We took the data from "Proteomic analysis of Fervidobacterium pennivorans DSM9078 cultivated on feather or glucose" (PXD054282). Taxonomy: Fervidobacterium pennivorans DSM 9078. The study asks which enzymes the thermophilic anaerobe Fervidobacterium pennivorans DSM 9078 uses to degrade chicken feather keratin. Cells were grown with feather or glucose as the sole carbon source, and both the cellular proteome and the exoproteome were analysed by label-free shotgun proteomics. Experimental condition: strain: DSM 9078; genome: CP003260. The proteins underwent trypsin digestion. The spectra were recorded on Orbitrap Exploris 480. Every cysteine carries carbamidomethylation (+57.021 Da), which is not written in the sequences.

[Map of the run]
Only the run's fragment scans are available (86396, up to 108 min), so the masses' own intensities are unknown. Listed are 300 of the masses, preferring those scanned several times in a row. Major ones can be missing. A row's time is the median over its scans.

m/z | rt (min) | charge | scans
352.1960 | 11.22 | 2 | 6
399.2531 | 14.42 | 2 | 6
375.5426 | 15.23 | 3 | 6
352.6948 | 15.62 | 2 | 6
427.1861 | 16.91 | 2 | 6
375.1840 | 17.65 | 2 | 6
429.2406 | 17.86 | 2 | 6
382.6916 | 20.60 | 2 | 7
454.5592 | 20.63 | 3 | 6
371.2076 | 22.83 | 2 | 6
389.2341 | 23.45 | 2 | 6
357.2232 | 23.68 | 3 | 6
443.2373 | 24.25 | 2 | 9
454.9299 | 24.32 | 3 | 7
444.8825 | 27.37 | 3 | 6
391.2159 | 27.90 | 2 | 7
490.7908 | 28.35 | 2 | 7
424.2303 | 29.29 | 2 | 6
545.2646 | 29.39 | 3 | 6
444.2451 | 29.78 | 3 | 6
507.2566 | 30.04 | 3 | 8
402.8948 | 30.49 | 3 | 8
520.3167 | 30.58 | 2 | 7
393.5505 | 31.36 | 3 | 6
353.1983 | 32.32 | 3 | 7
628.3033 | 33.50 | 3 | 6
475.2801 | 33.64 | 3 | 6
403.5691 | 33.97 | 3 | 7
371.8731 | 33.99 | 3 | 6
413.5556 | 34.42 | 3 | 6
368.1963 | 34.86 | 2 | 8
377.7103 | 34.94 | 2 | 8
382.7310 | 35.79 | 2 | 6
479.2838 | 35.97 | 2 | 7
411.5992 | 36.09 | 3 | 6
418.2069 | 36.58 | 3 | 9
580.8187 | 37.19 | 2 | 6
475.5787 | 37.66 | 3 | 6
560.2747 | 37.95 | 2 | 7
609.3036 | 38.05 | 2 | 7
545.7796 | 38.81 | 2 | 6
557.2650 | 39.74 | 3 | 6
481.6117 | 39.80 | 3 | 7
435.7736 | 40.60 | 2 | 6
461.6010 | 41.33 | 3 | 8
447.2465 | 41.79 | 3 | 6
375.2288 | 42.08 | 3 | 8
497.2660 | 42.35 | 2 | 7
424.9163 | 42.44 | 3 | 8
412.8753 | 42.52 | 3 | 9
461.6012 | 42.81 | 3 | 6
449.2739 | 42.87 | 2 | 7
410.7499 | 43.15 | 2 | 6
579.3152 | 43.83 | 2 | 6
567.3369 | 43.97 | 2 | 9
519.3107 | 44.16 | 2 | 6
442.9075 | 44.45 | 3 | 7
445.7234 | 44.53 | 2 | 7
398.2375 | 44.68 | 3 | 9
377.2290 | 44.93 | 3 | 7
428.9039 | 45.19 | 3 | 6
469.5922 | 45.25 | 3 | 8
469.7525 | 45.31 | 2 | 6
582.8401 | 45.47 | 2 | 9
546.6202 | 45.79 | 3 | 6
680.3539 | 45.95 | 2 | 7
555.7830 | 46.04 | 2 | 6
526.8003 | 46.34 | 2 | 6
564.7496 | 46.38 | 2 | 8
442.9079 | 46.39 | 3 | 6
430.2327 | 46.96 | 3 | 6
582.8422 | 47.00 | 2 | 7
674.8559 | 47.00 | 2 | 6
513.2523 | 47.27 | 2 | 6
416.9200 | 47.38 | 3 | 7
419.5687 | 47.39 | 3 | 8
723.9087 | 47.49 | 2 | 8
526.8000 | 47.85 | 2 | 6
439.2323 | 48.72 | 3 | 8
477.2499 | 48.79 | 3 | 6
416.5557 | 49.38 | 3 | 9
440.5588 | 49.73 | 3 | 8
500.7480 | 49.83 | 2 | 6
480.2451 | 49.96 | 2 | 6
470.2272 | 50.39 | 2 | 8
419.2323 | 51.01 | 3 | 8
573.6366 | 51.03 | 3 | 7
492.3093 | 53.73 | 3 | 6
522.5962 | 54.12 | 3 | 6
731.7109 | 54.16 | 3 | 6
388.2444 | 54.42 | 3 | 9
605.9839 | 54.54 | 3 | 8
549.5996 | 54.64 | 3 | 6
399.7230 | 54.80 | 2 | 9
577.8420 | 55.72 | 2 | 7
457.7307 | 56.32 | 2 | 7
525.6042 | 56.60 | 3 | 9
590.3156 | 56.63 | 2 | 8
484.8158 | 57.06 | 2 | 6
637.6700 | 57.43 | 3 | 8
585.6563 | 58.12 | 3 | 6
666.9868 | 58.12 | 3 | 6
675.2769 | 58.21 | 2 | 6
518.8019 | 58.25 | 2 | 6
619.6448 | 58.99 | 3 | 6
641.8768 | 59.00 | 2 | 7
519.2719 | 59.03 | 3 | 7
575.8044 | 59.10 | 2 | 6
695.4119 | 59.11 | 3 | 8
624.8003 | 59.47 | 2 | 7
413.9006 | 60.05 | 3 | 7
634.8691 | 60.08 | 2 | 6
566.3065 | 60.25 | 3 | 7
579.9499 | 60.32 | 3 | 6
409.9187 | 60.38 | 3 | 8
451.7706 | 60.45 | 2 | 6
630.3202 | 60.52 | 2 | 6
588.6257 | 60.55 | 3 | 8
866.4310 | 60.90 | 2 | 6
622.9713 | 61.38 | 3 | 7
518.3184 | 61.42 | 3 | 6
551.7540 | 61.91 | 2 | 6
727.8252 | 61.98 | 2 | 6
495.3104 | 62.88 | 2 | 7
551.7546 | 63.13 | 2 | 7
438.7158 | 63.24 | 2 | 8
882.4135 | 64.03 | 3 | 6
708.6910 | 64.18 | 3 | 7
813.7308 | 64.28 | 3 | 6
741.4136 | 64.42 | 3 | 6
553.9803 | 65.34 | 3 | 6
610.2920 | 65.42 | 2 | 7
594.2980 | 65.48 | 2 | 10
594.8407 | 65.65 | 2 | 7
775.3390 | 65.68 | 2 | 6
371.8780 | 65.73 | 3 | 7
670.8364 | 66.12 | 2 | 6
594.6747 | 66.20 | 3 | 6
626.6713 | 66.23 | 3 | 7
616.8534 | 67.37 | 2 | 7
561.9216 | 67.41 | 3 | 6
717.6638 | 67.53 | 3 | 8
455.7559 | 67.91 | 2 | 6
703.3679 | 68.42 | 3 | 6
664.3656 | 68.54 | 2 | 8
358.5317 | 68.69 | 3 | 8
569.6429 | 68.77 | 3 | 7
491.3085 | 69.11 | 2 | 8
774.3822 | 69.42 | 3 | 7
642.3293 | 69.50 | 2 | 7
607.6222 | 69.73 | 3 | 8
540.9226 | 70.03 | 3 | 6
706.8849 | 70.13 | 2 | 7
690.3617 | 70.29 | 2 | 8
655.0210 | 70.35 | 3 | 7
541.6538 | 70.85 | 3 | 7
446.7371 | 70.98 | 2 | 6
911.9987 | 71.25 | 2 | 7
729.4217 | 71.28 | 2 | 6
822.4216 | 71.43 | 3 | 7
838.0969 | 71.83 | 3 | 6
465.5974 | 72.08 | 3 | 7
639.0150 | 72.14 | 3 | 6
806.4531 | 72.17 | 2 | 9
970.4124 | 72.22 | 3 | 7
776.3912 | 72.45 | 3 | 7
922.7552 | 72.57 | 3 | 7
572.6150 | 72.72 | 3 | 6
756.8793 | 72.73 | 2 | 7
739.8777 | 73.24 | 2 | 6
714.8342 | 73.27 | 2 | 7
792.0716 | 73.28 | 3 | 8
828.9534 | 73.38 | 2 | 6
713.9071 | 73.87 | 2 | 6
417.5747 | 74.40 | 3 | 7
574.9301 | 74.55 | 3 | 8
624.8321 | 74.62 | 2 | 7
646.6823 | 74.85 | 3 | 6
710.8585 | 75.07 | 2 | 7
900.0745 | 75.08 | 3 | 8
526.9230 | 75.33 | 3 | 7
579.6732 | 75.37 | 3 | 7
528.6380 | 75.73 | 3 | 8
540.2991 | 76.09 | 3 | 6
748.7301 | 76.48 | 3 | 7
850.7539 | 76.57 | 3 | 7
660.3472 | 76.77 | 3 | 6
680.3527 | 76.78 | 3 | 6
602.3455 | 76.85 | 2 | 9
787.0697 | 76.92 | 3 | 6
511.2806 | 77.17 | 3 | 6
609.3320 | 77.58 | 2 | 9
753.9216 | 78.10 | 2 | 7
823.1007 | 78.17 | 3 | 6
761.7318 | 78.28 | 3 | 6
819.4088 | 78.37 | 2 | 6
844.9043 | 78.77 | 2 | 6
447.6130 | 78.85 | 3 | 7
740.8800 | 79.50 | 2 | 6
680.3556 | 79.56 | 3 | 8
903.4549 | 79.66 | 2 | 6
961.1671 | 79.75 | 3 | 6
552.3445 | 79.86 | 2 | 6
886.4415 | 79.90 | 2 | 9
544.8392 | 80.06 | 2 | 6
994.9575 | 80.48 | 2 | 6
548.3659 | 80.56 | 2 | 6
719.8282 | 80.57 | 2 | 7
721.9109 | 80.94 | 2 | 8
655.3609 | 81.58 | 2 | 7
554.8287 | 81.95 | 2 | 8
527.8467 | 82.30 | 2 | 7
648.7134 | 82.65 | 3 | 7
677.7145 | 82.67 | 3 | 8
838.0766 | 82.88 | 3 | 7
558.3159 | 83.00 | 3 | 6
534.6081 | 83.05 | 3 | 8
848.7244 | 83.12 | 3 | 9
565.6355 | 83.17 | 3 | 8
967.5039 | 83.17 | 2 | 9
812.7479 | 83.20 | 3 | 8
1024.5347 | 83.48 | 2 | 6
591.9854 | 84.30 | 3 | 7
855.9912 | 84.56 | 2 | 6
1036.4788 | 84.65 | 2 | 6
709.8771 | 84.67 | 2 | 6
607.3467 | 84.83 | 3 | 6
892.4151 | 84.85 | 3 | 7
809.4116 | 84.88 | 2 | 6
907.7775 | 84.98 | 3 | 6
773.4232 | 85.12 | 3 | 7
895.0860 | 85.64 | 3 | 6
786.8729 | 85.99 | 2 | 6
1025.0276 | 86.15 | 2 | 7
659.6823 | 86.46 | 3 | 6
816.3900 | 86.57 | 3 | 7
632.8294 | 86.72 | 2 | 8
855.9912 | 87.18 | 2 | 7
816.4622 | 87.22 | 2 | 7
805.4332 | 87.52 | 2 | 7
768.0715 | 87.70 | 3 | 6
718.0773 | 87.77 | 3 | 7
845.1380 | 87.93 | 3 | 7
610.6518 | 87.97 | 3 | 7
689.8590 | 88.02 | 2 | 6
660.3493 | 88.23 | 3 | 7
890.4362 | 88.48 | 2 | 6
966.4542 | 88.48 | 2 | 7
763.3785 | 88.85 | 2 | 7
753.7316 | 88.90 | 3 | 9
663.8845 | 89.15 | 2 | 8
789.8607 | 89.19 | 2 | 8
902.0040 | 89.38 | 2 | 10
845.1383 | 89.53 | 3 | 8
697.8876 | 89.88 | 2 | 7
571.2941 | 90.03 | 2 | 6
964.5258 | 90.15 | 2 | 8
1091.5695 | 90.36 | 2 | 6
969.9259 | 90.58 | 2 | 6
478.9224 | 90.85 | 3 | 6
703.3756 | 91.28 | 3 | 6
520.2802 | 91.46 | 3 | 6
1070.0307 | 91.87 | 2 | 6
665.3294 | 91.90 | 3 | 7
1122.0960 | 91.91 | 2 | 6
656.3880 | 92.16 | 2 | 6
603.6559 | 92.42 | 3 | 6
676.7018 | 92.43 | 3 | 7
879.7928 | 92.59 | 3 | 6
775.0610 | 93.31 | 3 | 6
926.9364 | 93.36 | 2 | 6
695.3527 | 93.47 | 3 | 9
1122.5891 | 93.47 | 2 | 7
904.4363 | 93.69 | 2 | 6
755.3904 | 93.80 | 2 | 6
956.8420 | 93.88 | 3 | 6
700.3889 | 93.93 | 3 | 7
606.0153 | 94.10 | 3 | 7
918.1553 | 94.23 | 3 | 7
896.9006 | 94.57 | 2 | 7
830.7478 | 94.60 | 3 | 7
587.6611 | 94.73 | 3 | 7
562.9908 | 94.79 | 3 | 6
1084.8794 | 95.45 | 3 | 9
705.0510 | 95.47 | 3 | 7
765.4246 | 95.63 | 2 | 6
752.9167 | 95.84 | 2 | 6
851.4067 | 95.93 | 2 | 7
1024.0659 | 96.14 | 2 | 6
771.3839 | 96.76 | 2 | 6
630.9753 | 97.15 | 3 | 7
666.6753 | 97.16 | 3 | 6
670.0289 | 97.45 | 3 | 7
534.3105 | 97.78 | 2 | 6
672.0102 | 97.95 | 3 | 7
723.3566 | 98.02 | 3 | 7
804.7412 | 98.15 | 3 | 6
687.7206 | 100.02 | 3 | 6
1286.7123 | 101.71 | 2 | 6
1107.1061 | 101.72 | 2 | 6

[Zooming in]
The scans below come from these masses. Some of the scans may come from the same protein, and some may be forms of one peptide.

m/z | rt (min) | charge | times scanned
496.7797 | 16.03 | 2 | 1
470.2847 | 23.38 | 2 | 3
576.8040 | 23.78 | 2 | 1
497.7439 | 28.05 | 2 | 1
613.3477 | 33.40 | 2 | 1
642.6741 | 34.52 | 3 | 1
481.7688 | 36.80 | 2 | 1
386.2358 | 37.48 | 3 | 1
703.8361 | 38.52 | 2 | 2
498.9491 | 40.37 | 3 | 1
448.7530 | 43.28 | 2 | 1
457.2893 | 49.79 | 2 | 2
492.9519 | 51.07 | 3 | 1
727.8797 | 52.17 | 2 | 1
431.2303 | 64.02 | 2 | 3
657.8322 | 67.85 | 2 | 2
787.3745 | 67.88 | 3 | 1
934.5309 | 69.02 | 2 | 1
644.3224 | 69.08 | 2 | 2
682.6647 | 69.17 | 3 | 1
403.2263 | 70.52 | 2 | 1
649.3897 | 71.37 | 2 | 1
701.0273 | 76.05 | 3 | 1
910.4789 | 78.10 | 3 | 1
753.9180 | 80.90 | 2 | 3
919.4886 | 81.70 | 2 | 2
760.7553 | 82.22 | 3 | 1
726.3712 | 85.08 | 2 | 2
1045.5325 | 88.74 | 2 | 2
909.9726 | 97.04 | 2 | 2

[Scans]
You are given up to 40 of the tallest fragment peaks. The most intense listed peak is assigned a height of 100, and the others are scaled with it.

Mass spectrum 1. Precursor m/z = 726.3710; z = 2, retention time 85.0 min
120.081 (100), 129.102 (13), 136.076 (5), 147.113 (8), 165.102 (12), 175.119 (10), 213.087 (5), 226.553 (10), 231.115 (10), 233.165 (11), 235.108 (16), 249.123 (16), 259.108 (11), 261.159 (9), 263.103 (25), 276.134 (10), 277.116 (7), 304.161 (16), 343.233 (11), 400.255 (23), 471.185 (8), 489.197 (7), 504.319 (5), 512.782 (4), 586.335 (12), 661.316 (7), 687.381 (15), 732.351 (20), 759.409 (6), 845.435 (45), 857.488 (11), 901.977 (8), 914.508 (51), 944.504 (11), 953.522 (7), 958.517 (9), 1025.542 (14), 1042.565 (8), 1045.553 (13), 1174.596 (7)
Fragment ions: y1 at 147.113 | y3 at 343.233 | y4 at 400.255 | y5 at 586.335 | y6 at 687.381 | y8 at 857.488 | y9 at 914.508 | y10 at 1042.565 | b2 at 263.103 | y1-H2O at 129.102 | y10-NH3 at 1025.542 | y10-H2O^2 at 512.782 | a2 at 235.108 | int. FQ at 276.134 | immonium F at 120.081
Interpretation: FDFQGGITWGPVK
Confidence: very strong, 99%
Source protein: Outer membrane protein/protective antigen OMA87 (Ferpe_1009, H9UC75)

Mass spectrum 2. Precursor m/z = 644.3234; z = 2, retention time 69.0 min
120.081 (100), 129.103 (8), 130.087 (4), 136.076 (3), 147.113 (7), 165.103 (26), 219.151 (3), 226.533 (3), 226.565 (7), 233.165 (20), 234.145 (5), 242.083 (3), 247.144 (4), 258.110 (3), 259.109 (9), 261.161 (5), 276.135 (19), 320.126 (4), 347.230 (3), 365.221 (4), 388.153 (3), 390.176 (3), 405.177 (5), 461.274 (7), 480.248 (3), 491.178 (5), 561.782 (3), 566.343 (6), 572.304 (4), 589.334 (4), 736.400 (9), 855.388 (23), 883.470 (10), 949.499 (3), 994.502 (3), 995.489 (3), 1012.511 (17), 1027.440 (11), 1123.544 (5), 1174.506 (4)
Fragment ions: y1 at 147.113 | y2 at 234.145 | y3 at 347.230 | y4 at 461.274 | y5 at 589.334 | y6 at 736.400 | y7 at 883.470 | y8 at 1012.511 | b2 at 276.135 | b3 at 405.177 | y1-H2O at 129.103 | y1-NH3 at 130.087 | y5-NH3 at 572.304 | y8-H2O at 994.502 | y8-NH3 at 995.489 | y9-NH3 at 1123.544 | y9-H2O^2 at 561.782 | b2-NH3 at 259.109 | b3-NH3 at 388.153 | int. QE at 258.110 | int. FQN at 390.176 | immonium F at 120.081
Interpretation: FQEFFQNLSK
Confidence: very strong, 99%
Source protein: Outer membrane protein/protective antigen OMA87 (Ferpe_1009, H9UC75)
Apparently also in the isolation window: IFGDPDYDFAK, 2+, precursor 644.30. Ions: b2 at 261.161 | y3 at 365.221 | y4 at 480.248 | y7 at 855.388 | y9 at 1027.440 | y10 at 1174.506

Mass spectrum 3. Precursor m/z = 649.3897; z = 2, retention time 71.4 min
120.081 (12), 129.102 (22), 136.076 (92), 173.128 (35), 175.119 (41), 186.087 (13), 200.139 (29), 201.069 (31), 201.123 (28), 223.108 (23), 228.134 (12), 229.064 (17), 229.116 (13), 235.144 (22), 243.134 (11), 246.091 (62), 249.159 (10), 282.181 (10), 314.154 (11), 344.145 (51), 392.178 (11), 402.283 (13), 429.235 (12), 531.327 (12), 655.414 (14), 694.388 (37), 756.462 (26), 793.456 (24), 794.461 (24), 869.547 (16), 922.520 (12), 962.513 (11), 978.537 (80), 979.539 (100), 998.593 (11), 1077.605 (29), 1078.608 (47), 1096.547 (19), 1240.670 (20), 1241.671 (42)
Fragment ions: y7 at 655.414 | y8 at 756.462 | y9 at 869.547 | y10 at 998.593 | b4 at 429.235 | y1-H2O at 129.102 | y2-H2O at 200.139 | y2-NH3 at 201.123 | b3-H2O at 282.181
Interpretation: VSLEITGPGIIAK
Confidence: strong, 90%
Source protein: Outer membrane protein/protective antigen OMA87 (Ferpe_1009, H9UC75)

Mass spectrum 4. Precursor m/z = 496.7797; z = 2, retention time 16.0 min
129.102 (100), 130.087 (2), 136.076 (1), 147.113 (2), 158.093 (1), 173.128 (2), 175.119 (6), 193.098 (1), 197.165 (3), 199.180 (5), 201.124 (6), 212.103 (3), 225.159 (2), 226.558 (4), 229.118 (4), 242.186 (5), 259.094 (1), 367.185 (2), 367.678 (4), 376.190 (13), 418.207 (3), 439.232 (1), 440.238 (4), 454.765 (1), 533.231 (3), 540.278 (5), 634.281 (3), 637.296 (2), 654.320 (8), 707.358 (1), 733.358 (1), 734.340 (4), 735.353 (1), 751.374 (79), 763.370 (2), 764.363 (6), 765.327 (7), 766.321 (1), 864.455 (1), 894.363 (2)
Fragment ions: y1 at 175.119 | y3 at 439.232 | y4 at 540.278 | y5 at 654.320 | y6 at 751.374 | y6^2 at 376.190 | y7^2 at 440.238 | b2 at 242.186 | y1-NH3 at 158.093 | y5-NH3 at 637.296 | y6-H2O at 733.358 | y6-NH3 at 734.340 | y6-H2O^2 at 367.185 | y6-NH3^2 at 367.678 | b2-NH3 at 225.159 | int. PN at 212.103 | immonium Y at 136.076
Interpretation: LKPNTTYR
Confidence: very strong, 98%
Source protein: Fibronectin type III domain-containing protein (Ferpe_0089, H9U9Q8)

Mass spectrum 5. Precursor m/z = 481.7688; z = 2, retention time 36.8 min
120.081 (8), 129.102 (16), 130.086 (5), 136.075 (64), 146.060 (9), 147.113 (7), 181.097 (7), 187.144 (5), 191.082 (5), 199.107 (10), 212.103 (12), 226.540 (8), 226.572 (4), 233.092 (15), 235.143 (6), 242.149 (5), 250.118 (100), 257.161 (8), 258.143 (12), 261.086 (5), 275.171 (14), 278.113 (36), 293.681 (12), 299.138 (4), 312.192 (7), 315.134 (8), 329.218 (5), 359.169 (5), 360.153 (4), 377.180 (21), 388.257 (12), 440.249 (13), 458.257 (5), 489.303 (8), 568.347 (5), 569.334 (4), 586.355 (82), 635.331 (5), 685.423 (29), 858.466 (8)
Fragment ions: y1 at 147.113 | y2 at 275.171 | y3 at 388.257 | y4 at 489.303 | y5 at 586.355 | y5^2 at 293.681 | y6 at 685.423 | b2 at 278.113 | b3 at 377.180 | y1-H2O at 129.102 | y1-NH3 at 130.086 | y2-H2O at 257.161 | y2-NH3 at 258.143 | y5-H2O at 568.347 | y5-NH3 at 569.334 | b2-NH3 at 261.086 | b3-H2O at 359.169 | b3-NH3 at 360.153 | a2 at 250.118 | int. PT-H2O at 181.097 | int. PT at 199.107 | int. LQ at 242.149 | int. PTL at 312.192 | int. PTLQ at 440.249 | immonium Y at 136.075
Interpretation: NYVPTLQK
Confidence: very strong, 99%
Source protein: Outer membrane protein/protective antigen OMA87 (Ferpe_1009, H9UC75)

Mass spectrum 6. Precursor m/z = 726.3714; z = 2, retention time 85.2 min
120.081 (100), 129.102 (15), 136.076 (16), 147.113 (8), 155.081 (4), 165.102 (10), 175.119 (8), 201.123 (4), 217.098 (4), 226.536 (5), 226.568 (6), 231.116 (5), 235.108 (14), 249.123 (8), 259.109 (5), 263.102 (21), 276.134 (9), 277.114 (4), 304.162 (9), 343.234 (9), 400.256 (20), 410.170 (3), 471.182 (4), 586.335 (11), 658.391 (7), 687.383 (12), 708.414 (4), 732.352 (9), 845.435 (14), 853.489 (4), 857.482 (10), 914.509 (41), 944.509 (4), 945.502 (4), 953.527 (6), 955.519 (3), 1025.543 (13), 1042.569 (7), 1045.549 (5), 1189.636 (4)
Same precursor as scan 1 and at about the same time. Recurring here: scan 1's y1, y3, y4, y5, y6, y8, y9 and y10.
Fragment ions: y1 at 147.113 | y3 at 343.234 | y4 at 400.256 | y5 at 586.335 | y6 at 687.383 | y8 at 857.482 | y9 at 914.509 | y10 at 1042.569 | y11 at 1189.636 | b2 at 263.102 | b3 at 410.170 | y1-H2O at 129.102 | y10-NH3 at 1025.543 | a2 at 235.108 | int. GP at 155.081 | int. FQ at 276.134 | immonium F at 120.081
Interpretation: FDFQGGITWGPVK
Confidence: very strong, 99%
Source protein: Outer membrane protein/protective antigen OMA87 (Ferpe_1009, H9UC75)

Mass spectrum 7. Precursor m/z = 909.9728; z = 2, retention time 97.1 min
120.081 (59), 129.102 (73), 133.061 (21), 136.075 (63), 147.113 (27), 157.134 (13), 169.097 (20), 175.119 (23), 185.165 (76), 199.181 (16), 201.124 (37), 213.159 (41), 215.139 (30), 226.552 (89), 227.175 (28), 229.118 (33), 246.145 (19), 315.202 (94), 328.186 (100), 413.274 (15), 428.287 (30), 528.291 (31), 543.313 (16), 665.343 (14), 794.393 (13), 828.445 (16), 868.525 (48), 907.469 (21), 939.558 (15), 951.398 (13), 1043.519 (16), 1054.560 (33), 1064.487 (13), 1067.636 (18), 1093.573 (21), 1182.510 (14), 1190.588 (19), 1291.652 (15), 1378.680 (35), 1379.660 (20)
Fragment ions: y1 at 147.113 | y3 at 315.202 | y4 at 428.287 | y5 at 543.313 | y9 at 1043.519 | y10 at 1190.588 | y11 at 1291.652 | y12 at 1378.680 | b2 at 213.159 | b3 at 328.186 | y1-H2O at 129.102 | y2-NH3 at 201.124 | a2 at 185.165 | int. PA at 169.097 | int. ID at 229.118 | immonium F at 120.081
Interpretation: VIDISTFEEEIDIPAK
Confidence: very strong, 99%
Source protein: Outer membrane protein/protective antigen OMA87 (Ferpe_1009, H9UC75)

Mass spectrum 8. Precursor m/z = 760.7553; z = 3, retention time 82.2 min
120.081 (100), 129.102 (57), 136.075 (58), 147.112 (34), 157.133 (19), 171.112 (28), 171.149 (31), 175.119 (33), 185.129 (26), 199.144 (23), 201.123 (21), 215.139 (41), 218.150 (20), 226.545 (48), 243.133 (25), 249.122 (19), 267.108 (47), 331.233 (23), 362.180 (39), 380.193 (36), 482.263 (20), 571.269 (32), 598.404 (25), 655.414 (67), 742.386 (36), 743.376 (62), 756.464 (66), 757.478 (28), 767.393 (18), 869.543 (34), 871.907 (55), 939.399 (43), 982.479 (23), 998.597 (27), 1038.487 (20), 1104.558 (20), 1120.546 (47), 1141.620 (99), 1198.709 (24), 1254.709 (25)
Fragment ions: y1 at 147.112 | y2 at 218.150 | y3 at 331.233 | y7 at 655.414 | y8 at 756.464 | y9 at 869.543 | y10 at 998.597 | y12 at 1198.709 | b2 at 199.144 | b5 at 571.269 | b7 at 767.393 | b9 at 982.479 | y1-H2O at 129.102 | y2-NH3 at 201.123 | a2 at 171.149
Interpretation: VVENEPVSQVSLEITGPGIIAK as its M+1 isotope
Confidence: very strong, 99%
Source protein: Outer membrane protein/protective antigen OMA87 (Ferpe_1009, H9UC75)

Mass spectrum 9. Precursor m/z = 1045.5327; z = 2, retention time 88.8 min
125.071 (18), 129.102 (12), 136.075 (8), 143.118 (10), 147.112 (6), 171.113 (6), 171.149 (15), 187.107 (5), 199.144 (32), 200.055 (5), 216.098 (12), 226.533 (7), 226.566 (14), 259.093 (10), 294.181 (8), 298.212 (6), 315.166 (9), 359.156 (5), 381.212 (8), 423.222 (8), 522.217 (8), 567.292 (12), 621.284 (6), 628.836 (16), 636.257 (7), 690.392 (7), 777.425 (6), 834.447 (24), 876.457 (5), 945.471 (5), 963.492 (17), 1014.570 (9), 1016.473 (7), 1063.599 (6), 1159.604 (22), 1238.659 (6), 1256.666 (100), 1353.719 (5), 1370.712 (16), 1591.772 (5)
Fragment ions: y1 at 147.112 | y2 at 294.181 | y3 at 381.212 | y4 at 567.292 | y6 at 777.425 | y7 at 834.447 | y8 at 963.492 | y10 at 1159.604 | y11 at 1256.666 | y11^2 at 628.836 | y12 at 1370.712 | b2 at 199.144 | b3 at 298.212 | y1-H2O at 129.102 | y11-H2O at 1238.659 | a2 at 171.149 | int. VS at 187.107 | int. VSDG at 359.156 | int. PPVE at 423.222 | immonium Y at 136.075
Interpretation: VVVSDGYNPPVEGPIWSFK
Confidence: very strong, 99%
Source protein: Fibronectin type III domain-containing protein (Ferpe_0089, H9U9Q8)

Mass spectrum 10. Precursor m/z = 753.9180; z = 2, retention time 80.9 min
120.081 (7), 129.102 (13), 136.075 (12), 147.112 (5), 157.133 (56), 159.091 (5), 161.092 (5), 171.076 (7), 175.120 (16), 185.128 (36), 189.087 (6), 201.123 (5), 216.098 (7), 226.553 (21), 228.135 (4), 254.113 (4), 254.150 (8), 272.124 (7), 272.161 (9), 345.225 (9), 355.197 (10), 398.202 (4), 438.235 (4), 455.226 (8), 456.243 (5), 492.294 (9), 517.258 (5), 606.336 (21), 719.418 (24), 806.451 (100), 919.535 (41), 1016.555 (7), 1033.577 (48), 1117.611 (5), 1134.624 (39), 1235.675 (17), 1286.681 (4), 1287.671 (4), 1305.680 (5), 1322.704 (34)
Fragment ions: y1 at 175.120 | y3 at 345.225 | y4 at 492.294 | y5 at 606.336 | y6 at 719.418 | y7 at 806.451 | y8 at 919.535 | y9 at 1033.577 | y10 at 1134.624 | y11 at 1235.675 | y12 at 1322.704 | b2 at 185.128 | b3 at 272.161 | y9-NH3 at 1016.555 | y12-NH3 at 1305.680 | b3-H2O at 254.150 | b4-H2O at 355.197 | b5-H2O at 456.243 | a2 at 157.133 | int. ST-CO at 161.092 | int. ST-H2O at 171.076 | int. ST at 189.087 | int. LS at 201.123 | int. TN at 216.098 | int. NL at 228.135 | immonium F at 120.081
Interpretation: ALSTTNLSLNFGIR
Confidence: very strong, 99%
Source protein: Outer membrane protein/protective antigen OMA87 (Ferpe_1009, H9UC75)

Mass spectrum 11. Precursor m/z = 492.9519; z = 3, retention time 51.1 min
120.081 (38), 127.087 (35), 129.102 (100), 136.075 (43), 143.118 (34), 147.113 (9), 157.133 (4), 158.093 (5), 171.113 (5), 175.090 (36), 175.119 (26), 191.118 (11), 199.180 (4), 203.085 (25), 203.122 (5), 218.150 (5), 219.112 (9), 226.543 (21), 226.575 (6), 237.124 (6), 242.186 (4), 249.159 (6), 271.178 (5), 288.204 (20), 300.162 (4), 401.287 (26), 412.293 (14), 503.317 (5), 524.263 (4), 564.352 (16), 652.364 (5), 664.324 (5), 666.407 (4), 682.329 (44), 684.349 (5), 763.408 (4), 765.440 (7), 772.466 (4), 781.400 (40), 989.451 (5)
Fragment ions: y1 at 147.113 | y1-H2O at 129.102 | immonium Y at 136.075
Interpretation: NQLQVTYIELKK
Confidence: very weak, 25%
Source protein: Outer membrane protein/protective antigen OMA87 (Ferpe_1009, H9UC75), if the peptide is right

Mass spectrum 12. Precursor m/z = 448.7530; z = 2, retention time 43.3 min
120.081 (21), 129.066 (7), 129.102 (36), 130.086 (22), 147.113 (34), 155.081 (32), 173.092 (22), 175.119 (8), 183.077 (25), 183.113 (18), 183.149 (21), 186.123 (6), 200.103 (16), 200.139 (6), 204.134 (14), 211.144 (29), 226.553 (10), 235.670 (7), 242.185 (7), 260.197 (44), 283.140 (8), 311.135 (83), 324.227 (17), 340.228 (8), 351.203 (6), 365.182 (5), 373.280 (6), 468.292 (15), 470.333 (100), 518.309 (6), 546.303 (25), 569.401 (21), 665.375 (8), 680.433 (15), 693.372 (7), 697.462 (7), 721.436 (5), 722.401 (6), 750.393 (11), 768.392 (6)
Fragment ions: y1 at 147.113 | y2 at 204.134 | y3 at 351.203 | b4 at 546.303 | b5 at 693.372 | b6 at 750.393 | y1-H2O at 129.102 | y1-NH3 at 130.086 | y2-H2O at 186.123 | a4 at 518.309 | a5 at 665.375 | a6 at 722.401 | immonium F at 120.081
Interpretation: RLFEFGK
Confidence: very strong, 98%
Source protein: Fibronectin type III domain-containing protein (Ferpe_0089, H9U9Q8)

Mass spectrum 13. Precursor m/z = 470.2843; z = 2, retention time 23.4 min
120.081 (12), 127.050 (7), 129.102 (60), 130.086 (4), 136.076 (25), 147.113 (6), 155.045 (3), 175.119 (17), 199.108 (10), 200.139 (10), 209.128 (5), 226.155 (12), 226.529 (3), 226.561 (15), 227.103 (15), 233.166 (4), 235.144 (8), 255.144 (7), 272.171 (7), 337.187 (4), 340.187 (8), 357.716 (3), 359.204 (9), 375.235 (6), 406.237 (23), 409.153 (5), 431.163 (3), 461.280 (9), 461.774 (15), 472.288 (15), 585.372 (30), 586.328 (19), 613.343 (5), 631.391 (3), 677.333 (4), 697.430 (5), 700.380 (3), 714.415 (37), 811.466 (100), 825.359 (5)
Fragment ions: y1 at 175.119 | y2 at 272.171 | y3 at 359.204 | y4 at 472.288 | y5 at 585.372 | y6 at 714.415 | y7 at 811.466 | y7^2 at 406.237 | b2 at 226.155 | y2-NH3 at 255.144 | b2-NH3 at 209.128 | b3-H2O at 337.187 | parent-H2O^2 at 461.280 | parent-NH3^2 at 461.774 | int. PE-CO at 199.108 | int. PE at 227.103 | int. PEL at 340.187
Interpretation: KPELLSPR
Confidence: very strong, 99%
Source protein: Fibronectin type III domain-containing protein (Ferpe_0089, H9U9Q8)

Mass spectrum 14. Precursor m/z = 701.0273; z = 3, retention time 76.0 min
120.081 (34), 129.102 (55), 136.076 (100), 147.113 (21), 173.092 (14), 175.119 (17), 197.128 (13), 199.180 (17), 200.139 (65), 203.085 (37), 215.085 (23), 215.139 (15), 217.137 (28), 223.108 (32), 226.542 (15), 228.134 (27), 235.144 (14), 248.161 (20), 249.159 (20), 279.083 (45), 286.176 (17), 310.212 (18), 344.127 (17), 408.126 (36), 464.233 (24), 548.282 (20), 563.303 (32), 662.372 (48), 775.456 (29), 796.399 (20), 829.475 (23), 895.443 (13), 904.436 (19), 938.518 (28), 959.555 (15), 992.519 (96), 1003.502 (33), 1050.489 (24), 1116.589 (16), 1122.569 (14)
Fragment ions: y1 at 147.113 | y2 at 248.161 | y4 at 464.233 | y5 at 563.303 | y6 at 662.372 | y7 at 775.456 | y8 at 938.518 | b2 at 228.134 | y1-H2O at 129.102 | a2 at 200.139 | int. VVS at 286.176 | immonium Y at 136.076
Interpretation: NLETDKEGYLYIVVSETK
Confidence: very strong, 99%
Source protein: Outer membrane protein/protective antigen OMA87 (Ferpe_1009, H9UC75)

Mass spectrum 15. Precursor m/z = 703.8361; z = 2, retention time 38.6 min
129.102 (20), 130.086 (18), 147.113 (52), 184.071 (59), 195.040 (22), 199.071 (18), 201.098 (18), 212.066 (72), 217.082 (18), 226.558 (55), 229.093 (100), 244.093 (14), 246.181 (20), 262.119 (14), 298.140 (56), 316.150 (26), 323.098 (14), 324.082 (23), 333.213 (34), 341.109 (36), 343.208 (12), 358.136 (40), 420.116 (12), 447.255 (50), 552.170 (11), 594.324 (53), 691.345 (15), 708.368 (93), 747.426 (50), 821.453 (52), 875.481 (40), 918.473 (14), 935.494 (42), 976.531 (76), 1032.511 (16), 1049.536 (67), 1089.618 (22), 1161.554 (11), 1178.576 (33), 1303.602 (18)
Fragment ions: y1 at 147.113 | y2 at 246.181 | y3 at 333.213 | y4 at 447.255 | y5 at 594.324 | y6 at 708.368 | y7 at 821.453 | y8 at 935.494 | y9 at 1049.536 | y10 at 1178.576 | b2 at 229.093 | b3 at 358.136 | y1-H2O at 129.102 | y1-NH3 at 130.086 | y6-NH3 at 691.345 | y8-NH3 at 918.473 | y9-NH3 at 1032.511 | y10-NH3 at 1161.554 | b2-NH3 at 212.066 | b3-NH3 at 341.109 | a2 at 201.098 | int. NE at 244.093 | int. NF at 262.119
Interpretation: NNENNLNFNSVK
Confidence: very strong, 99%
Source protein: Fibronectin type III domain-containing protein (Ferpe_0089, H9U9Q8)

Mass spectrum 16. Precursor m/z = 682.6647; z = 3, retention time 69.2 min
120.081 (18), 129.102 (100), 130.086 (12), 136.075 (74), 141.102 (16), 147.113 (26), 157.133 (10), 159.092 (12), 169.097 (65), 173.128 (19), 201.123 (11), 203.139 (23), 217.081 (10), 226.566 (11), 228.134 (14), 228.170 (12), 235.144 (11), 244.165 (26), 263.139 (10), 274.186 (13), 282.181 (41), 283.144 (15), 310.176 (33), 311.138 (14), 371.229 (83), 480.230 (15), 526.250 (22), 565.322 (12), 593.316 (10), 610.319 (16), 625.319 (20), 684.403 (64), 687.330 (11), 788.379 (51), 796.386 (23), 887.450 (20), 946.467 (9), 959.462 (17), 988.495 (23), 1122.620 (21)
Fragment ions: y1 at 147.113 | y5 at 610.319 | y7 at 959.462 | y7^2 at 480.230 | b3 at 371.229 | b6 at 687.330 | y1-H2O at 129.102 | y1-NH3 at 130.086 | immonium F at 120.081 | immonium Y at 136.075 | immonium W at 159.092
Interpretation: LKENDSIASEYWNFTTK
Confidence: strong, 90%
Source protein: Fibronectin type III domain-containing protein (Ferpe_0089, H9U9Q8)
Apparently also in the isolation window: VKAPYDGAGSLTVYVTDYK, 3+, precursor 683.02. Ions: b2 at 228.170 | y2 at 310.176 | y4 at 526.250 | y5 at 625.319 | y6 at 788.379 | y7 at 887.450 | b10 at 946.467 | y8 at 988.495

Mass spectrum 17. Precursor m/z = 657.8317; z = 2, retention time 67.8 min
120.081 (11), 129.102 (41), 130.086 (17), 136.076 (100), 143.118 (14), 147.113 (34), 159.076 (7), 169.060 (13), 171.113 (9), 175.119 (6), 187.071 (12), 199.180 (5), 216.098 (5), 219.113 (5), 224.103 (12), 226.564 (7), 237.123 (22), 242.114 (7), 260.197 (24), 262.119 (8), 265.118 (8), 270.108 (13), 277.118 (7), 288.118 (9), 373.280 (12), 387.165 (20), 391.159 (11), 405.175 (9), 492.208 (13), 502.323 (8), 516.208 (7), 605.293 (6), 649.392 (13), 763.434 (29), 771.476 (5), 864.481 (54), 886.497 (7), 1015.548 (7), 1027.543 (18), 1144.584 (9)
Fragment ions: y1 at 147.113 | y2 at 260.197 | y3 at 373.280 | y4 at 502.323 | y5 at 649.392 | y6 at 763.434 | y7 at 864.481 | y8 at 1027.543 | b2 at 187.071 | b3 at 288.118 | y1-H2O at 129.102 | y1-NH3 at 130.086 | b2-H2O at 169.060 | b3-H2O at 270.108 | a2 at 159.076 | int. TN at 216.098 | int. TY-CO at 237.123 | int. NF at 262.119 | int. TY at 265.118 | int. FE at 277.118 | int. NFE at 391.159 | int. TNFE at 492.208 | immonium F at 120.081 | immonium Y at 136.076
Interpretation: EGTYTNFEILK
Confidence: very strong, 99%
Source protein: Outer membrane protein/protective antigen OMA87 (Ferpe_1009, H9UC75)

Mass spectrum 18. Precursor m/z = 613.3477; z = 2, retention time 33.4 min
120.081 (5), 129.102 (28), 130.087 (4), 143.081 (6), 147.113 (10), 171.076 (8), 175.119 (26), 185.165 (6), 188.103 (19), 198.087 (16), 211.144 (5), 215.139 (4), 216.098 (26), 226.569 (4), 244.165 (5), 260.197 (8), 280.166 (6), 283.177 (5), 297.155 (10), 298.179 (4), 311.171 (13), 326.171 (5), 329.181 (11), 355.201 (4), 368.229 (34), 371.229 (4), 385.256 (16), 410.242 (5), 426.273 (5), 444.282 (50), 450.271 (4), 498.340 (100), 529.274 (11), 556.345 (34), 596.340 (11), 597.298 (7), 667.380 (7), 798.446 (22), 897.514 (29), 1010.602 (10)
Fragment ions: y1 at 147.113 | y2 at 260.197 | y5 at 556.345 | y7 at 798.446 | y8 at 897.514 | y9 at 1010.602 | b2 at 216.098 | b3 at 329.181 | y1-H2O at 129.102 | y1-NH3 at 130.087 | y3-NH3 at 371.229 | y6-NH3 at 667.380 | b2-H2O at 198.087 | b3-H2O at 311.171 | b4-H2O at 410.242 | a2 at 188.103 | int. QPA at 297.155
Interpretation: NTIVNQPAQLK
Confidence: very strong, 99%
Source protein: Outer membrane protein/protective antigen OMA87 (Ferpe_1009, H9UC75)

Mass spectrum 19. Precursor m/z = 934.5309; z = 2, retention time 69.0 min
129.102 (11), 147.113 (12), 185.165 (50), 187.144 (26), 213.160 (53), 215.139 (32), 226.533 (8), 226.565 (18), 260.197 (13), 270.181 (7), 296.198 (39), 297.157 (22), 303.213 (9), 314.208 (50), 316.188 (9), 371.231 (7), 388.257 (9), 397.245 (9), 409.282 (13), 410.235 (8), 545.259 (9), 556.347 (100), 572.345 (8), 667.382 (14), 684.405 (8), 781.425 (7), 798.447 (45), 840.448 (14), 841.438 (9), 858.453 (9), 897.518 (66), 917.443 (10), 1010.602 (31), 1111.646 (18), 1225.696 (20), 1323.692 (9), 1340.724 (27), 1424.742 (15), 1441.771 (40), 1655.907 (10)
Relative to scan 18, the neutral mass is about 642.37 Da heavier. Recurring here: scan 18's y1, y2, y5, y7, y8 and y9. Shifted by that mass: scan 18's b2 to 858.453 (b8 here).
Fragment ions: y1 at 147.113 | y2 at 260.197 | y3 at 388.257 | y5 at 556.347 | y6 at 684.405 | y7 at 798.447 | y8 at 897.518 | y9 at 1010.602 | y10 at 1111.646 | y11 at 1225.696 | y12 at 1340.724 | y13 at 1441.771 | y15 at 1655.907 | b2 at 213.160 | b3 at 314.208 | b8 at 858.453 | y1-H2O at 129.102 | y3-NH3 at 371.231 | y6-NH3 at 667.382 | y7-NH3 at 781.425 | y12-NH3 at 1323.692 | y13-NH3 at 1424.742 | b3-H2O at 296.198 | b4-H2O at 409.282 | b8-H2O at 840.448 | b8-NH3 at 841.438 | a2 at 185.165 | int. IT-CO at 187.144 | int. IT at 215.139 | int. QPA at 297.157 | int. TLT at 316.188
Interpretation: VITLTDNTIVNQPAQLK
Confidence: very strong, 99%
Source protein: Outer membrane protein/protective antigen OMA87 (Ferpe_1009, H9UC75)

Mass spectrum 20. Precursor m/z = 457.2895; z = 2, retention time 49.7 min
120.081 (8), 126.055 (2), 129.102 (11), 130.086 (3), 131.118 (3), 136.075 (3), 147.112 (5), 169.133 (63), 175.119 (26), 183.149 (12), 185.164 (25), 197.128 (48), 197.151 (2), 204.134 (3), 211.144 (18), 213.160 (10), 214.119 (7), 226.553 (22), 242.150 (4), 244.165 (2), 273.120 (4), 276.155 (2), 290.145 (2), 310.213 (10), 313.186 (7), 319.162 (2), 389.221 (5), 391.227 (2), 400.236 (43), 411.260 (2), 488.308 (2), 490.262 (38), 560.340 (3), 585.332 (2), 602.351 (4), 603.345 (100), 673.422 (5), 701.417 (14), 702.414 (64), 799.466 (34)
Fragment ions: y1 at 147.112 | y2 at 276.155 | y4 at 488.308 | y5 at 602.351 | y6 at 701.417 | b2 at 213.160 | y1-H2O at 129.102 | y1-NH3 at 130.086 | a2 at 185.164
Interpretation: IVVNVLEK
Confidence: strong, 85%
Source protein: Outer membrane protein/protective antigen OMA87 (Ferpe_1009, H9UC75)

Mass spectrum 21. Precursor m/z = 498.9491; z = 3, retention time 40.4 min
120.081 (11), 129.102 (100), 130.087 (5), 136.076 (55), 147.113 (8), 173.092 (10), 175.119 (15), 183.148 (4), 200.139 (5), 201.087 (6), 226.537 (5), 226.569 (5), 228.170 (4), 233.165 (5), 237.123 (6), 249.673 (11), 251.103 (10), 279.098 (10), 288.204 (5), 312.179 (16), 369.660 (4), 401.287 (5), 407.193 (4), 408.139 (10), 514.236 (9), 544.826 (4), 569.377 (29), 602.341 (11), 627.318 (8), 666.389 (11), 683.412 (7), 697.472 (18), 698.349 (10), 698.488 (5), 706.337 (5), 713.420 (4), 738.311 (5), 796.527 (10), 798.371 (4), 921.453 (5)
Fragment ions: y1 at 175.119 | y2 at 288.204 | y3 at 401.287 | y4^2 at 249.673 | y5 at 569.377 | y6 at 697.472 | y9^2 at 544.826 | y10^2 at 602.341 | y11^2 at 666.389 | b3 at 407.193 | b6 at 798.371 | int. DYE at 408.139 | immonium Y at 136.076
Interpretation: YKDYEVKAPLLR
Confidence: very strong, 99%
Source protein: Outer membrane protein/protective antigen OMA87 (Ferpe_1009, H9UC75)

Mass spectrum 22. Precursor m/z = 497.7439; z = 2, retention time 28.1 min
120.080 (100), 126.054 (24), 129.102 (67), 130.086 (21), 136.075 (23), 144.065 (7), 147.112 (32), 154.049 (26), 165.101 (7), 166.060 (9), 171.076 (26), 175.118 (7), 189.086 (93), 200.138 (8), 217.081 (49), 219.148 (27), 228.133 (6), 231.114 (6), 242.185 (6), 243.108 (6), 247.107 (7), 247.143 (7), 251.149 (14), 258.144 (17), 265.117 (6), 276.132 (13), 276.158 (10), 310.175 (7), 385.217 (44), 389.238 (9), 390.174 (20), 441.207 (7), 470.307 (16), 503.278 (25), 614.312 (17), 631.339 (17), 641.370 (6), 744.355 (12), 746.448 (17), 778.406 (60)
Fragment ions: y1 at 147.112 | y2 at 276.158 | y3 at 389.238 | y4 at 503.278 | y5 at 631.339 | y6 at 778.406 | b2 at 217.081 | y1-H2O at 129.102 | y1-NH3 at 130.086 | y2-H2O at 258.144 | y5-NH3 at 614.312 | a2 at 189.086 | int. NI-CO at 200.138 | int. NI at 228.133 | int. QN at 243.108 | int. FQ at 276.132 | int. FQN at 390.174 | immonium F at 120.080
Interpretation: SEFQNIEK
Confidence: very strong, 99%
Source protein: Outer membrane protein/protective antigen OMA87 (Ferpe_1009, H9UC75)

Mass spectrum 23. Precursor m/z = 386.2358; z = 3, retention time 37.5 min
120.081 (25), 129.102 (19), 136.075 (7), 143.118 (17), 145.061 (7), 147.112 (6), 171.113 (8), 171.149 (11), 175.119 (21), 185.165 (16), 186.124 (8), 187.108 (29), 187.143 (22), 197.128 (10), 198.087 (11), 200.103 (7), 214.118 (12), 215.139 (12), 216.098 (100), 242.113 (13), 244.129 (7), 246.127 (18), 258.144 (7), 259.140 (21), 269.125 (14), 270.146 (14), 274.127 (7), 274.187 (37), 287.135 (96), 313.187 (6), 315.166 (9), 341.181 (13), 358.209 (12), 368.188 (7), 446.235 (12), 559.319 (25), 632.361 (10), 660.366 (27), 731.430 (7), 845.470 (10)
Relative to scan 20, the neutral mass is about 243.12 Da heavier. Recurring here: that scan's y1. Shifted by that mass: scan 20's y4 to 731.430 (y6 here), y5 to 845.470 (y7 here).
Fragment ions: y1 at 147.112 | y5 at 632.361 | y6 at 731.430 | y7 at 845.470 | y1-H2O at 129.102 | y2-H2O at 244.129 | y3-NH3^2 at 187.108 | a2 at 185.165
Interpretation: IVVNVLEKDK
Confidence: strong, 85%
Source protein: Outer membrane protein/protective antigen OMA87 (Ferpe_1009, H9UC75)

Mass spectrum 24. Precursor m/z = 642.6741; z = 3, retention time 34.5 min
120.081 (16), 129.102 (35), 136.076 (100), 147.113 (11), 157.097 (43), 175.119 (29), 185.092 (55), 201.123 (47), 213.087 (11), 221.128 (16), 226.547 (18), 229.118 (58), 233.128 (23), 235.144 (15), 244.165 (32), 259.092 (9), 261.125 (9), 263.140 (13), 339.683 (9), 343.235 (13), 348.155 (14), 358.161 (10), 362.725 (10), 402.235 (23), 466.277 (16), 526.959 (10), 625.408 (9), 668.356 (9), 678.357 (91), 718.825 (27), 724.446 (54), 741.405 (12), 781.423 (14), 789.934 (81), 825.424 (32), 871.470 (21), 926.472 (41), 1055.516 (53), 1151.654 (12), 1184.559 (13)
Fragment ions: y1 at 147.113 | y2 at 244.165 | y6 at 724.446 | y6^2 at 362.725 | y10 at 1151.654 | y13^2 at 741.405 | y14^2 at 789.934 | y14^3 at 526.959 | y15^2 at 871.470 | b2 at 185.092 | b3 at 348.155 | y1-H2O at 129.102 | y14-NH3^2 at 781.423 | b11-H2O at 1184.559 | a2 at 157.097 | int. PY-CO at 233.128 | int. PY at 261.125 | immonium Y at 136.076
Interpretation: SPYPSDKAENLPNRIPK
Confidence: strong, 90%
Source protein: Fibronectin type III domain-containing protein (Ferpe_0089, H9U9Q8)

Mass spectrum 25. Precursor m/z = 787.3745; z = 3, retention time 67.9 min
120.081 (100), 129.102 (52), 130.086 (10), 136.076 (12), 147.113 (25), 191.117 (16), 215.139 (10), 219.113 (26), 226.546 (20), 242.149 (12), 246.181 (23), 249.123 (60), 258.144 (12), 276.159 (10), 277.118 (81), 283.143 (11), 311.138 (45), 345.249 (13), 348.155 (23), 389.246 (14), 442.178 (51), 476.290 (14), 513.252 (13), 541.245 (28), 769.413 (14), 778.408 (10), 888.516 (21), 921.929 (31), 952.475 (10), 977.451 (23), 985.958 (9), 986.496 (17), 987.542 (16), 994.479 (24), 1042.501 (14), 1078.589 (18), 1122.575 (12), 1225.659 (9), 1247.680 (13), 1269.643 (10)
Against scan 22, the neutral mass is about 1365.63 Da heavier. Shared peaks include scan 22's y1, y2 and y6.
Fragment ions: y1 at 147.113 | y2 at 276.159 | y6 at 778.408 | y8 at 994.479 | y9 at 1122.575 | y10 at 1269.643 | y15^2 at 921.929 | y16^2 at 985.958 | y17^2 at 1042.501 | b2 at 277.118 | y1-H2O at 129.102 | y1-NH3 at 130.086 | y2-H2O at 258.144 | y8-NH3 at 977.451 | a2 at 249.123 | int. IQ at 242.149 | immonium F at 120.081
Interpretation: FEIQSNDEQFKSEFQNIEK
Confidence: very strong, 99%
Source protein: Outer membrane protein/protective antigen OMA87 (Ferpe_1009, H9UC75)

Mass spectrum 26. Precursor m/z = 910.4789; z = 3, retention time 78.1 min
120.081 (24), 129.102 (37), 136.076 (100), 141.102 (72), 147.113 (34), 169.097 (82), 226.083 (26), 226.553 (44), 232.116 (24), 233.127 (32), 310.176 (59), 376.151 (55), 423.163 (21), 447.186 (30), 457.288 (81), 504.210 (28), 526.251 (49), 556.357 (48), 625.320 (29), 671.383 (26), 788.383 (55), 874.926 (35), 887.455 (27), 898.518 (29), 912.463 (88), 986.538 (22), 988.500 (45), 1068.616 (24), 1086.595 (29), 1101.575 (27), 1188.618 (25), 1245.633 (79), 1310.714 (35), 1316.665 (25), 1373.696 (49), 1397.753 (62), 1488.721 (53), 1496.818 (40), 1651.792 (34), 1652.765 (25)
Fragment ions: y4 at 457.288 | y5 at 556.357 | y6 at 671.383 | y8 at 898.518 | y10 at 1068.616 | y13 at 1310.714 | y14 at 1397.753 | y15 at 1496.818 | y19^2 at 986.538 | y21^2 at 1086.595 | b2-H2O at 226.083 | immonium F at 120.081
Interpretation: ENGTGVTVFTQVVSGGQGIQVDVPKGR
Confidence: strong, 90%
Source protein: Fibronectin type III domain-containing protein (Ferpe_0089, H9U9Q8)
Apparently also in the isolation window: APYDGAGSLTVYVTDYK, 2+, precursor 910.44. Ions: y1 at 147.113 | b2 at 169.097 | y2 at 310.176 | b4 at 447.186 | b5 at 504.210 | y4 at 526.251 | y5 at 625.320 | y6 at 788.383 | y7 at 887.455 | y8 at 988.500 | y10 at 1188.618 | y11 at 1245.633 | y12 at 1316.665 | y13 at 1373.696 | y14 at 1488.721 | y15 at 1651.792

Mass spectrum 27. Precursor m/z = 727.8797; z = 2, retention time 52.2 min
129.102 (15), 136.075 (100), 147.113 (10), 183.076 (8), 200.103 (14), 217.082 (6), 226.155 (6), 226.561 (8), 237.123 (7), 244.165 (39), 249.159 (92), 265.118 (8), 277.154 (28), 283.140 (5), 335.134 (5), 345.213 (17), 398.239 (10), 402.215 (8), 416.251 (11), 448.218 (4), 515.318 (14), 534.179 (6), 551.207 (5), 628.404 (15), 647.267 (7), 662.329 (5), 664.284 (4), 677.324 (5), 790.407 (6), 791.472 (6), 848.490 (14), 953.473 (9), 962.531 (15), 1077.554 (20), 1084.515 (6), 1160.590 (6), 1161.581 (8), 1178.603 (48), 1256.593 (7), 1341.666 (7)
Fragment ions: y1 at 147.113 | y2 at 244.165 | y3 at 345.213 | y4 at 416.251 | y5 at 515.318 | y6 at 628.404 | y7 at 791.472 | y8 at 848.490 | y9 at 962.531 | y10 at 1077.554 | y11 at 1178.603 | y12 at 1341.666 | b2 at 277.154 | y1-H2O at 129.102 | y2-H2O at 226.155 | y4-H2O at 398.239 | y11-H2O at 1160.590 | y11-NH3 at 1161.581 | y12-H2O^2 at 662.329 | b6-NH3 at 647.267 | a2 at 249.159 | int. TD at 217.082 | int. YT-CO at 237.123 | int. YT at 265.118 | int. NGY at 335.134 | int. NGYI at 448.218 | immonium Y at 136.075
Interpretation: IYTDNGYIVATPK
Confidence: very strong, 99%
Source protein: Outer membrane protein/protective antigen OMA87 (Ferpe_1009, H9UC75)

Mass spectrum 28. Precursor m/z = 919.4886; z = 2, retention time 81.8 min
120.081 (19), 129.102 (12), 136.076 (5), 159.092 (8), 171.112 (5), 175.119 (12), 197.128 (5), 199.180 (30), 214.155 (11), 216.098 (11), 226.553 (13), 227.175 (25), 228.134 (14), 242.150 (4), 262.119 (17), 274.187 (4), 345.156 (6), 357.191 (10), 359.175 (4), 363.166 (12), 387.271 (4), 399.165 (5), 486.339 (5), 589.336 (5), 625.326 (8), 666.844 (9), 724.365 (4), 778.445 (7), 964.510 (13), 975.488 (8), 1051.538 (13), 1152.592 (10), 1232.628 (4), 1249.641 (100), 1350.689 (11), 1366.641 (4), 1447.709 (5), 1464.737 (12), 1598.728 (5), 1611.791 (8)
Fragment ions: y1 at 175.119 | y2 at 274.187 | y3 at 387.271 | y4 at 486.339 | y6 at 778.445 | y8 at 964.510 | y9 at 1051.538 | y10 at 1152.592 | y11 at 1249.641 | y11^2 at 625.326 | y12 at 1350.689 | y13 at 1464.737 | y14 at 1611.791 | b2 at 227.175 | b5 at 589.336 | y12-H2O^2 at 666.844 | y13-NH3 at 1447.709 | a2 at 199.180 | int. NT at 216.098 | int. FN at 262.119 | int. FNT-H2O at 345.156 | int. FNT at 363.166 | immonium F at 120.081 | immonium Y at 136.076
Interpretation: LIFNTPTSGEYEVIVR
Confidence: very strong, 99%
Source protein: Fibronectin type III domain-containing protein (Ferpe_0089, H9U9Q8)

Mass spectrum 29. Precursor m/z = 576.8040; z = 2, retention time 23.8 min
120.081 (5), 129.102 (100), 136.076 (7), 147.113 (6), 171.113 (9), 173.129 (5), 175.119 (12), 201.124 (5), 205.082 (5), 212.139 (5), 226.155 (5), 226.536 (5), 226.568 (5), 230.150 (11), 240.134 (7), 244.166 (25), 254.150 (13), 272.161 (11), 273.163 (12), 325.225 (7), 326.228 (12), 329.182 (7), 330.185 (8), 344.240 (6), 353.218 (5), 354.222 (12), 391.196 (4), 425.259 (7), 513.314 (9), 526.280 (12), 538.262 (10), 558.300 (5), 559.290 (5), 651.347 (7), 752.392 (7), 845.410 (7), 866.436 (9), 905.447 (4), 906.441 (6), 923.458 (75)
Fragment ions: y1 at 175.119 | y3 at 391.196 | y4 at 538.262 | y5 at 651.347 | y6 at 752.392 | y7 at 866.436 | y8 at 923.458 | y9^2 at 526.280 | b2 at 230.150 | y8-H2O at 905.447 | b2-H2O at 212.139 | int. NTI at 329.182 | immonium F at 120.081
Interpretation: TKGNTIFSER
Confidence: very strong, 99%
Source protein: Outer membrane protein/protective antigen OMA87 (Ferpe_1009, H9UC75)

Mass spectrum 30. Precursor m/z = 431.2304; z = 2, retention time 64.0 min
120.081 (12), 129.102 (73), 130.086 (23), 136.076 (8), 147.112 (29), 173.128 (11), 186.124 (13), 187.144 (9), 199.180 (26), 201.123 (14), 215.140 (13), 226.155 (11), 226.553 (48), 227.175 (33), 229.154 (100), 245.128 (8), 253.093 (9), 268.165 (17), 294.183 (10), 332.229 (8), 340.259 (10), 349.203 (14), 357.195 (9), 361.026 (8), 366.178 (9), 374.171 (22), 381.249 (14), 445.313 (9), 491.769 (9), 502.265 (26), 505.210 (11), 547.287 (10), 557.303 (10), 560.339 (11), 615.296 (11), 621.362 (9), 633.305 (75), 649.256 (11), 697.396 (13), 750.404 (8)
Fragment ions: y2 at 229.154 | b2 at 226.155 | b4 at 502.265 | b5 at 633.305 | b5-H2O at 615.296 | int. PFE at 374.171 | int. PFEM at 505.210 | immonium F at 120.081
Interpretation: KPFEMPL
Confidence: moderate, 80%
Source protein: Outer membrane protein/protective antigen OMA87 (Ferpe_1009, H9UC75), if the peptide is right

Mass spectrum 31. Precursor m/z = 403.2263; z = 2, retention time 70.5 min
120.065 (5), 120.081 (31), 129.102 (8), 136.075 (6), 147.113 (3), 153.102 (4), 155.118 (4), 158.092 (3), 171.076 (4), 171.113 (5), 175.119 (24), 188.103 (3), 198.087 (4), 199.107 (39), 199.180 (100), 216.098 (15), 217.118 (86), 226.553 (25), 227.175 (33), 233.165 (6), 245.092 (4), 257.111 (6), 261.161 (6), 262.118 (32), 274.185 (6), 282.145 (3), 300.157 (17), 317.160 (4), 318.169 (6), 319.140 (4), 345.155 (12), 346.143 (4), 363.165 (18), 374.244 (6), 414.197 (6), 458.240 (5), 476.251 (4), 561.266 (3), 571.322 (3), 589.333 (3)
Relative to scan 28, the neutral mass is about 1032.52 Da lighter. The peaks in common include scan 28's b2 and b5. Shifted by that mass: that scan's y10 to 120.065 (y1 here), y11 to 217.118 (y2 here), y12 to 318.169 (y3 here).
Fragment ions: y1 at 120.065 | y2 at 217.118 | y3 at 318.169 | b2 at 227.175 | b3 at 374.244 | b5 at 589.333 | y2-H2O at 199.107 | y3-H2O at 300.157 | y4-H2O at 414.197 | y5-H2O at 561.266 | b5-H2O at 571.322 | a2 at 199.180 | int. NT-CO at 188.103 | int. NT-H2O at 198.087 | int. NT at 216.098 | int. IF-CO at 233.165 | int. IF at 261.161 | int. FN at 262.118 | int. FNT-H2O at 345.155 | int. FNT at 363.165 | int. IFNT at 476.251 | immonium F at 120.081
Interpretation: LIFNTPT
Confidence: strong, 95%
Source protein: Fibronectin type III domain-containing protein (Ferpe_0089, H9U9Q8)

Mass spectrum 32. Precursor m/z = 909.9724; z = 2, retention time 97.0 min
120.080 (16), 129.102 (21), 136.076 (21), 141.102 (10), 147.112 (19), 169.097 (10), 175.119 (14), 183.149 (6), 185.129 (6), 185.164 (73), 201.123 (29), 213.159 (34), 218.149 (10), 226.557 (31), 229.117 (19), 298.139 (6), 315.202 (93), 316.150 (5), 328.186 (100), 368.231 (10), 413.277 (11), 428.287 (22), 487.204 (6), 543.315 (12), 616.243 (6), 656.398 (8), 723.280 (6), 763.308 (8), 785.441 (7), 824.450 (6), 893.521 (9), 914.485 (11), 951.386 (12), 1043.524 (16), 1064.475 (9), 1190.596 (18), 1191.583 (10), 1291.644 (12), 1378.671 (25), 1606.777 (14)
The same precursor as scan 7 and at about the same time. Shared peaks include scan 7's y1, y3, y4, y5, y9, y10, y11 and y12.
Fragment ions: y1 at 147.112 | y2 at 218.149 | y3 at 315.202 | y4 at 428.287 | y5 at 543.315 | y6 at 656.398 | y7 at 785.441 | y8 at 914.485 | y9 at 1043.524 | y10 at 1190.596 | y11 at 1291.644 | y12 at 1378.671 | y14 at 1606.777 | b2 at 213.159 | b3 at 328.186 | y1-H2O at 129.102 | y2-NH3 at 201.123 | a2 at 185.164 | int. PA-CO at 141.102 | int. PA at 169.097 | int. ID at 229.117 | int. DIS-H2O at 298.139 | int. DIS at 316.150 | int. EEID at 487.204 | immonium F at 120.080
Interpretation: VIDISTFEEEIDIPAK
Confidence: very strong, 99%
Source protein: Outer membrane protein/protective antigen OMA87 (Ferpe_1009, H9UC75)

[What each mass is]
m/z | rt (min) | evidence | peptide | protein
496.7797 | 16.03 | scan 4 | LKPNTTYR | Fibronectin type III domain-containing protein (H9U9Q8)
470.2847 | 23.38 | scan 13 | KPELLSPR | Fibronectin type III domain-containing protein (H9U9Q8)
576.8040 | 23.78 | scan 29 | TKGNTIFSER | Outer membrane protein/protective antigen OMA87 (H9UC75)
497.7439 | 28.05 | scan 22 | SEFQNIEK | Outer membrane protein/protective antigen OMA87 (H9UC75)
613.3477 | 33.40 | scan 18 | NTIVNQPAQLK | Outer membrane protein/protective antigen OMA87 (H9UC75)
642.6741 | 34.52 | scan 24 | SPYPSDKAENLPNRIPK | Fibronectin type III domain-containing protein (H9U9Q8)
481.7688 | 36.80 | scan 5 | NYVPTLQK | Outer membrane protein/protective antigen OMA87 (H9UC75)
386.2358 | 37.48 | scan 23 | IVVNVLEKDK | Outer membrane protein/protective antigen OMA87 (H9UC75)
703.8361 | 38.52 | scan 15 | NNENNLNFNSVK | Fibronectin type III domain-containing protein (H9U9Q8)
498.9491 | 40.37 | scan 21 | YKDYEVKAPLLR | Outer membrane protein/protective antigen OMA87 (H9UC75)
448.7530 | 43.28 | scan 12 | RLFEFGK | Fibronectin type III domain-containing protein (H9U9Q8)
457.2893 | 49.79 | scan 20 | IVVNVLEK | Outer membrane protein/protective antigen OMA87 (H9UC75)
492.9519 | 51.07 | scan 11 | NQLQVTYIELKK (only a guess) | Outer membrane protein/protective antigen OMA87 (H9UC75), if the peptide is right
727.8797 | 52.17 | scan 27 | IYTDNGYIVATPK | Outer membrane protein/protective antigen OMA87 (H9UC75)
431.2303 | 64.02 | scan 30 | KPFEMPL (uncertain) | Outer membrane protein/protective antigen OMA87 (H9UC75), if the peptide is right
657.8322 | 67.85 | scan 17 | EGTYTNFEILK | Outer membrane protein/protective antigen OMA87 (H9UC75)
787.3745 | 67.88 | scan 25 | FEIQSNDEQFKSEFQNIEK | Outer membrane protein/protective antigen OMA87 (H9UC75)
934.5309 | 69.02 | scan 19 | VITLTDNTIVNQPAQLK | Outer membrane protein/protective antigen OMA87 (H9UC75)
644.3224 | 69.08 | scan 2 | FQEFFQNLSK | Outer membrane protein/protective antigen OMA87 (H9UC75)
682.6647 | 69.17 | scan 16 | LKENDSIASEYWNFTTK | Fibronectin type III domain-containing protein (H9U9Q8)
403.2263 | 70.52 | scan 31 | LIFNTPT | Fibronectin type III domain-containing protein (H9U9Q8)
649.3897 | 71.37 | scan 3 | VSLEITGPGIIAK | Outer membrane protein/protective antigen OMA87 (H9UC75)
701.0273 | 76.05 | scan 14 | NLETDKEGYLYIVVSETK | Outer membrane protein/protective antigen OMA87 (H9UC75)
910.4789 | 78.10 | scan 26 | ENGTGVTVFTQVVSGGQGIQVDVPKGR | Fibronectin type III domain-containing protein (H9U9Q8)
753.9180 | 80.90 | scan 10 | ALSTTNLSLNFGIR | Outer membrane protein/protective antigen OMA87 (H9UC75)
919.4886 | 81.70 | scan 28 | LIFNTPTSGEYEVIVR | Fibronectin type III domain-containing protein (H9U9Q8)
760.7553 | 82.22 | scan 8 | VVENEPVSQVSLEITGPGIIAK as its M+1 isotope | Outer membrane protein/protective antigen OMA87 (H9UC75)
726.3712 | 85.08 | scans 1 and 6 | FDFQGGITWGPVK | Outer membrane protein/protective antigen OMA87 (H9UC75)
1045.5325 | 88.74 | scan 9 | VVVSDGYNPPVEGPIWSFK | Fibronectin type III domain-containing protein (H9U9Q8)
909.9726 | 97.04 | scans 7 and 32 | VIDISTFEEEIDIPAK | Outer membrane protein/protective antigen OMA87 (H9UC75)

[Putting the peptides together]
- Scans 1, 2, 3, 5, 6, 7, 8, 10, 14, 17, 18, 19, 20, 21, 22, 23, 25, 27, 29 and 32: 18 peptides of Outer membrane protein/protective antigen OMA87 (Ferpe_1009, H9UC75). These scans cover residues 95-116, 146-158, 192-210, 217-228, 235-252, 258-273, 276-292, 296-305, 313-323, 342-359, 423-432, 434-446 and 479-492 of its 736 residues. Scans 11 and 30 may belong here too.
- Scans 4, 9, 12, 13, 15, 16, 24, 26, 28 and 31: 10 peptides of Fibronectin type III domain-containing protein (Ferpe_0089, H9U9Q8). These scans cover residues 36-106, 111-127, 433-449, 491-497 and 503-521 of its 733 residues.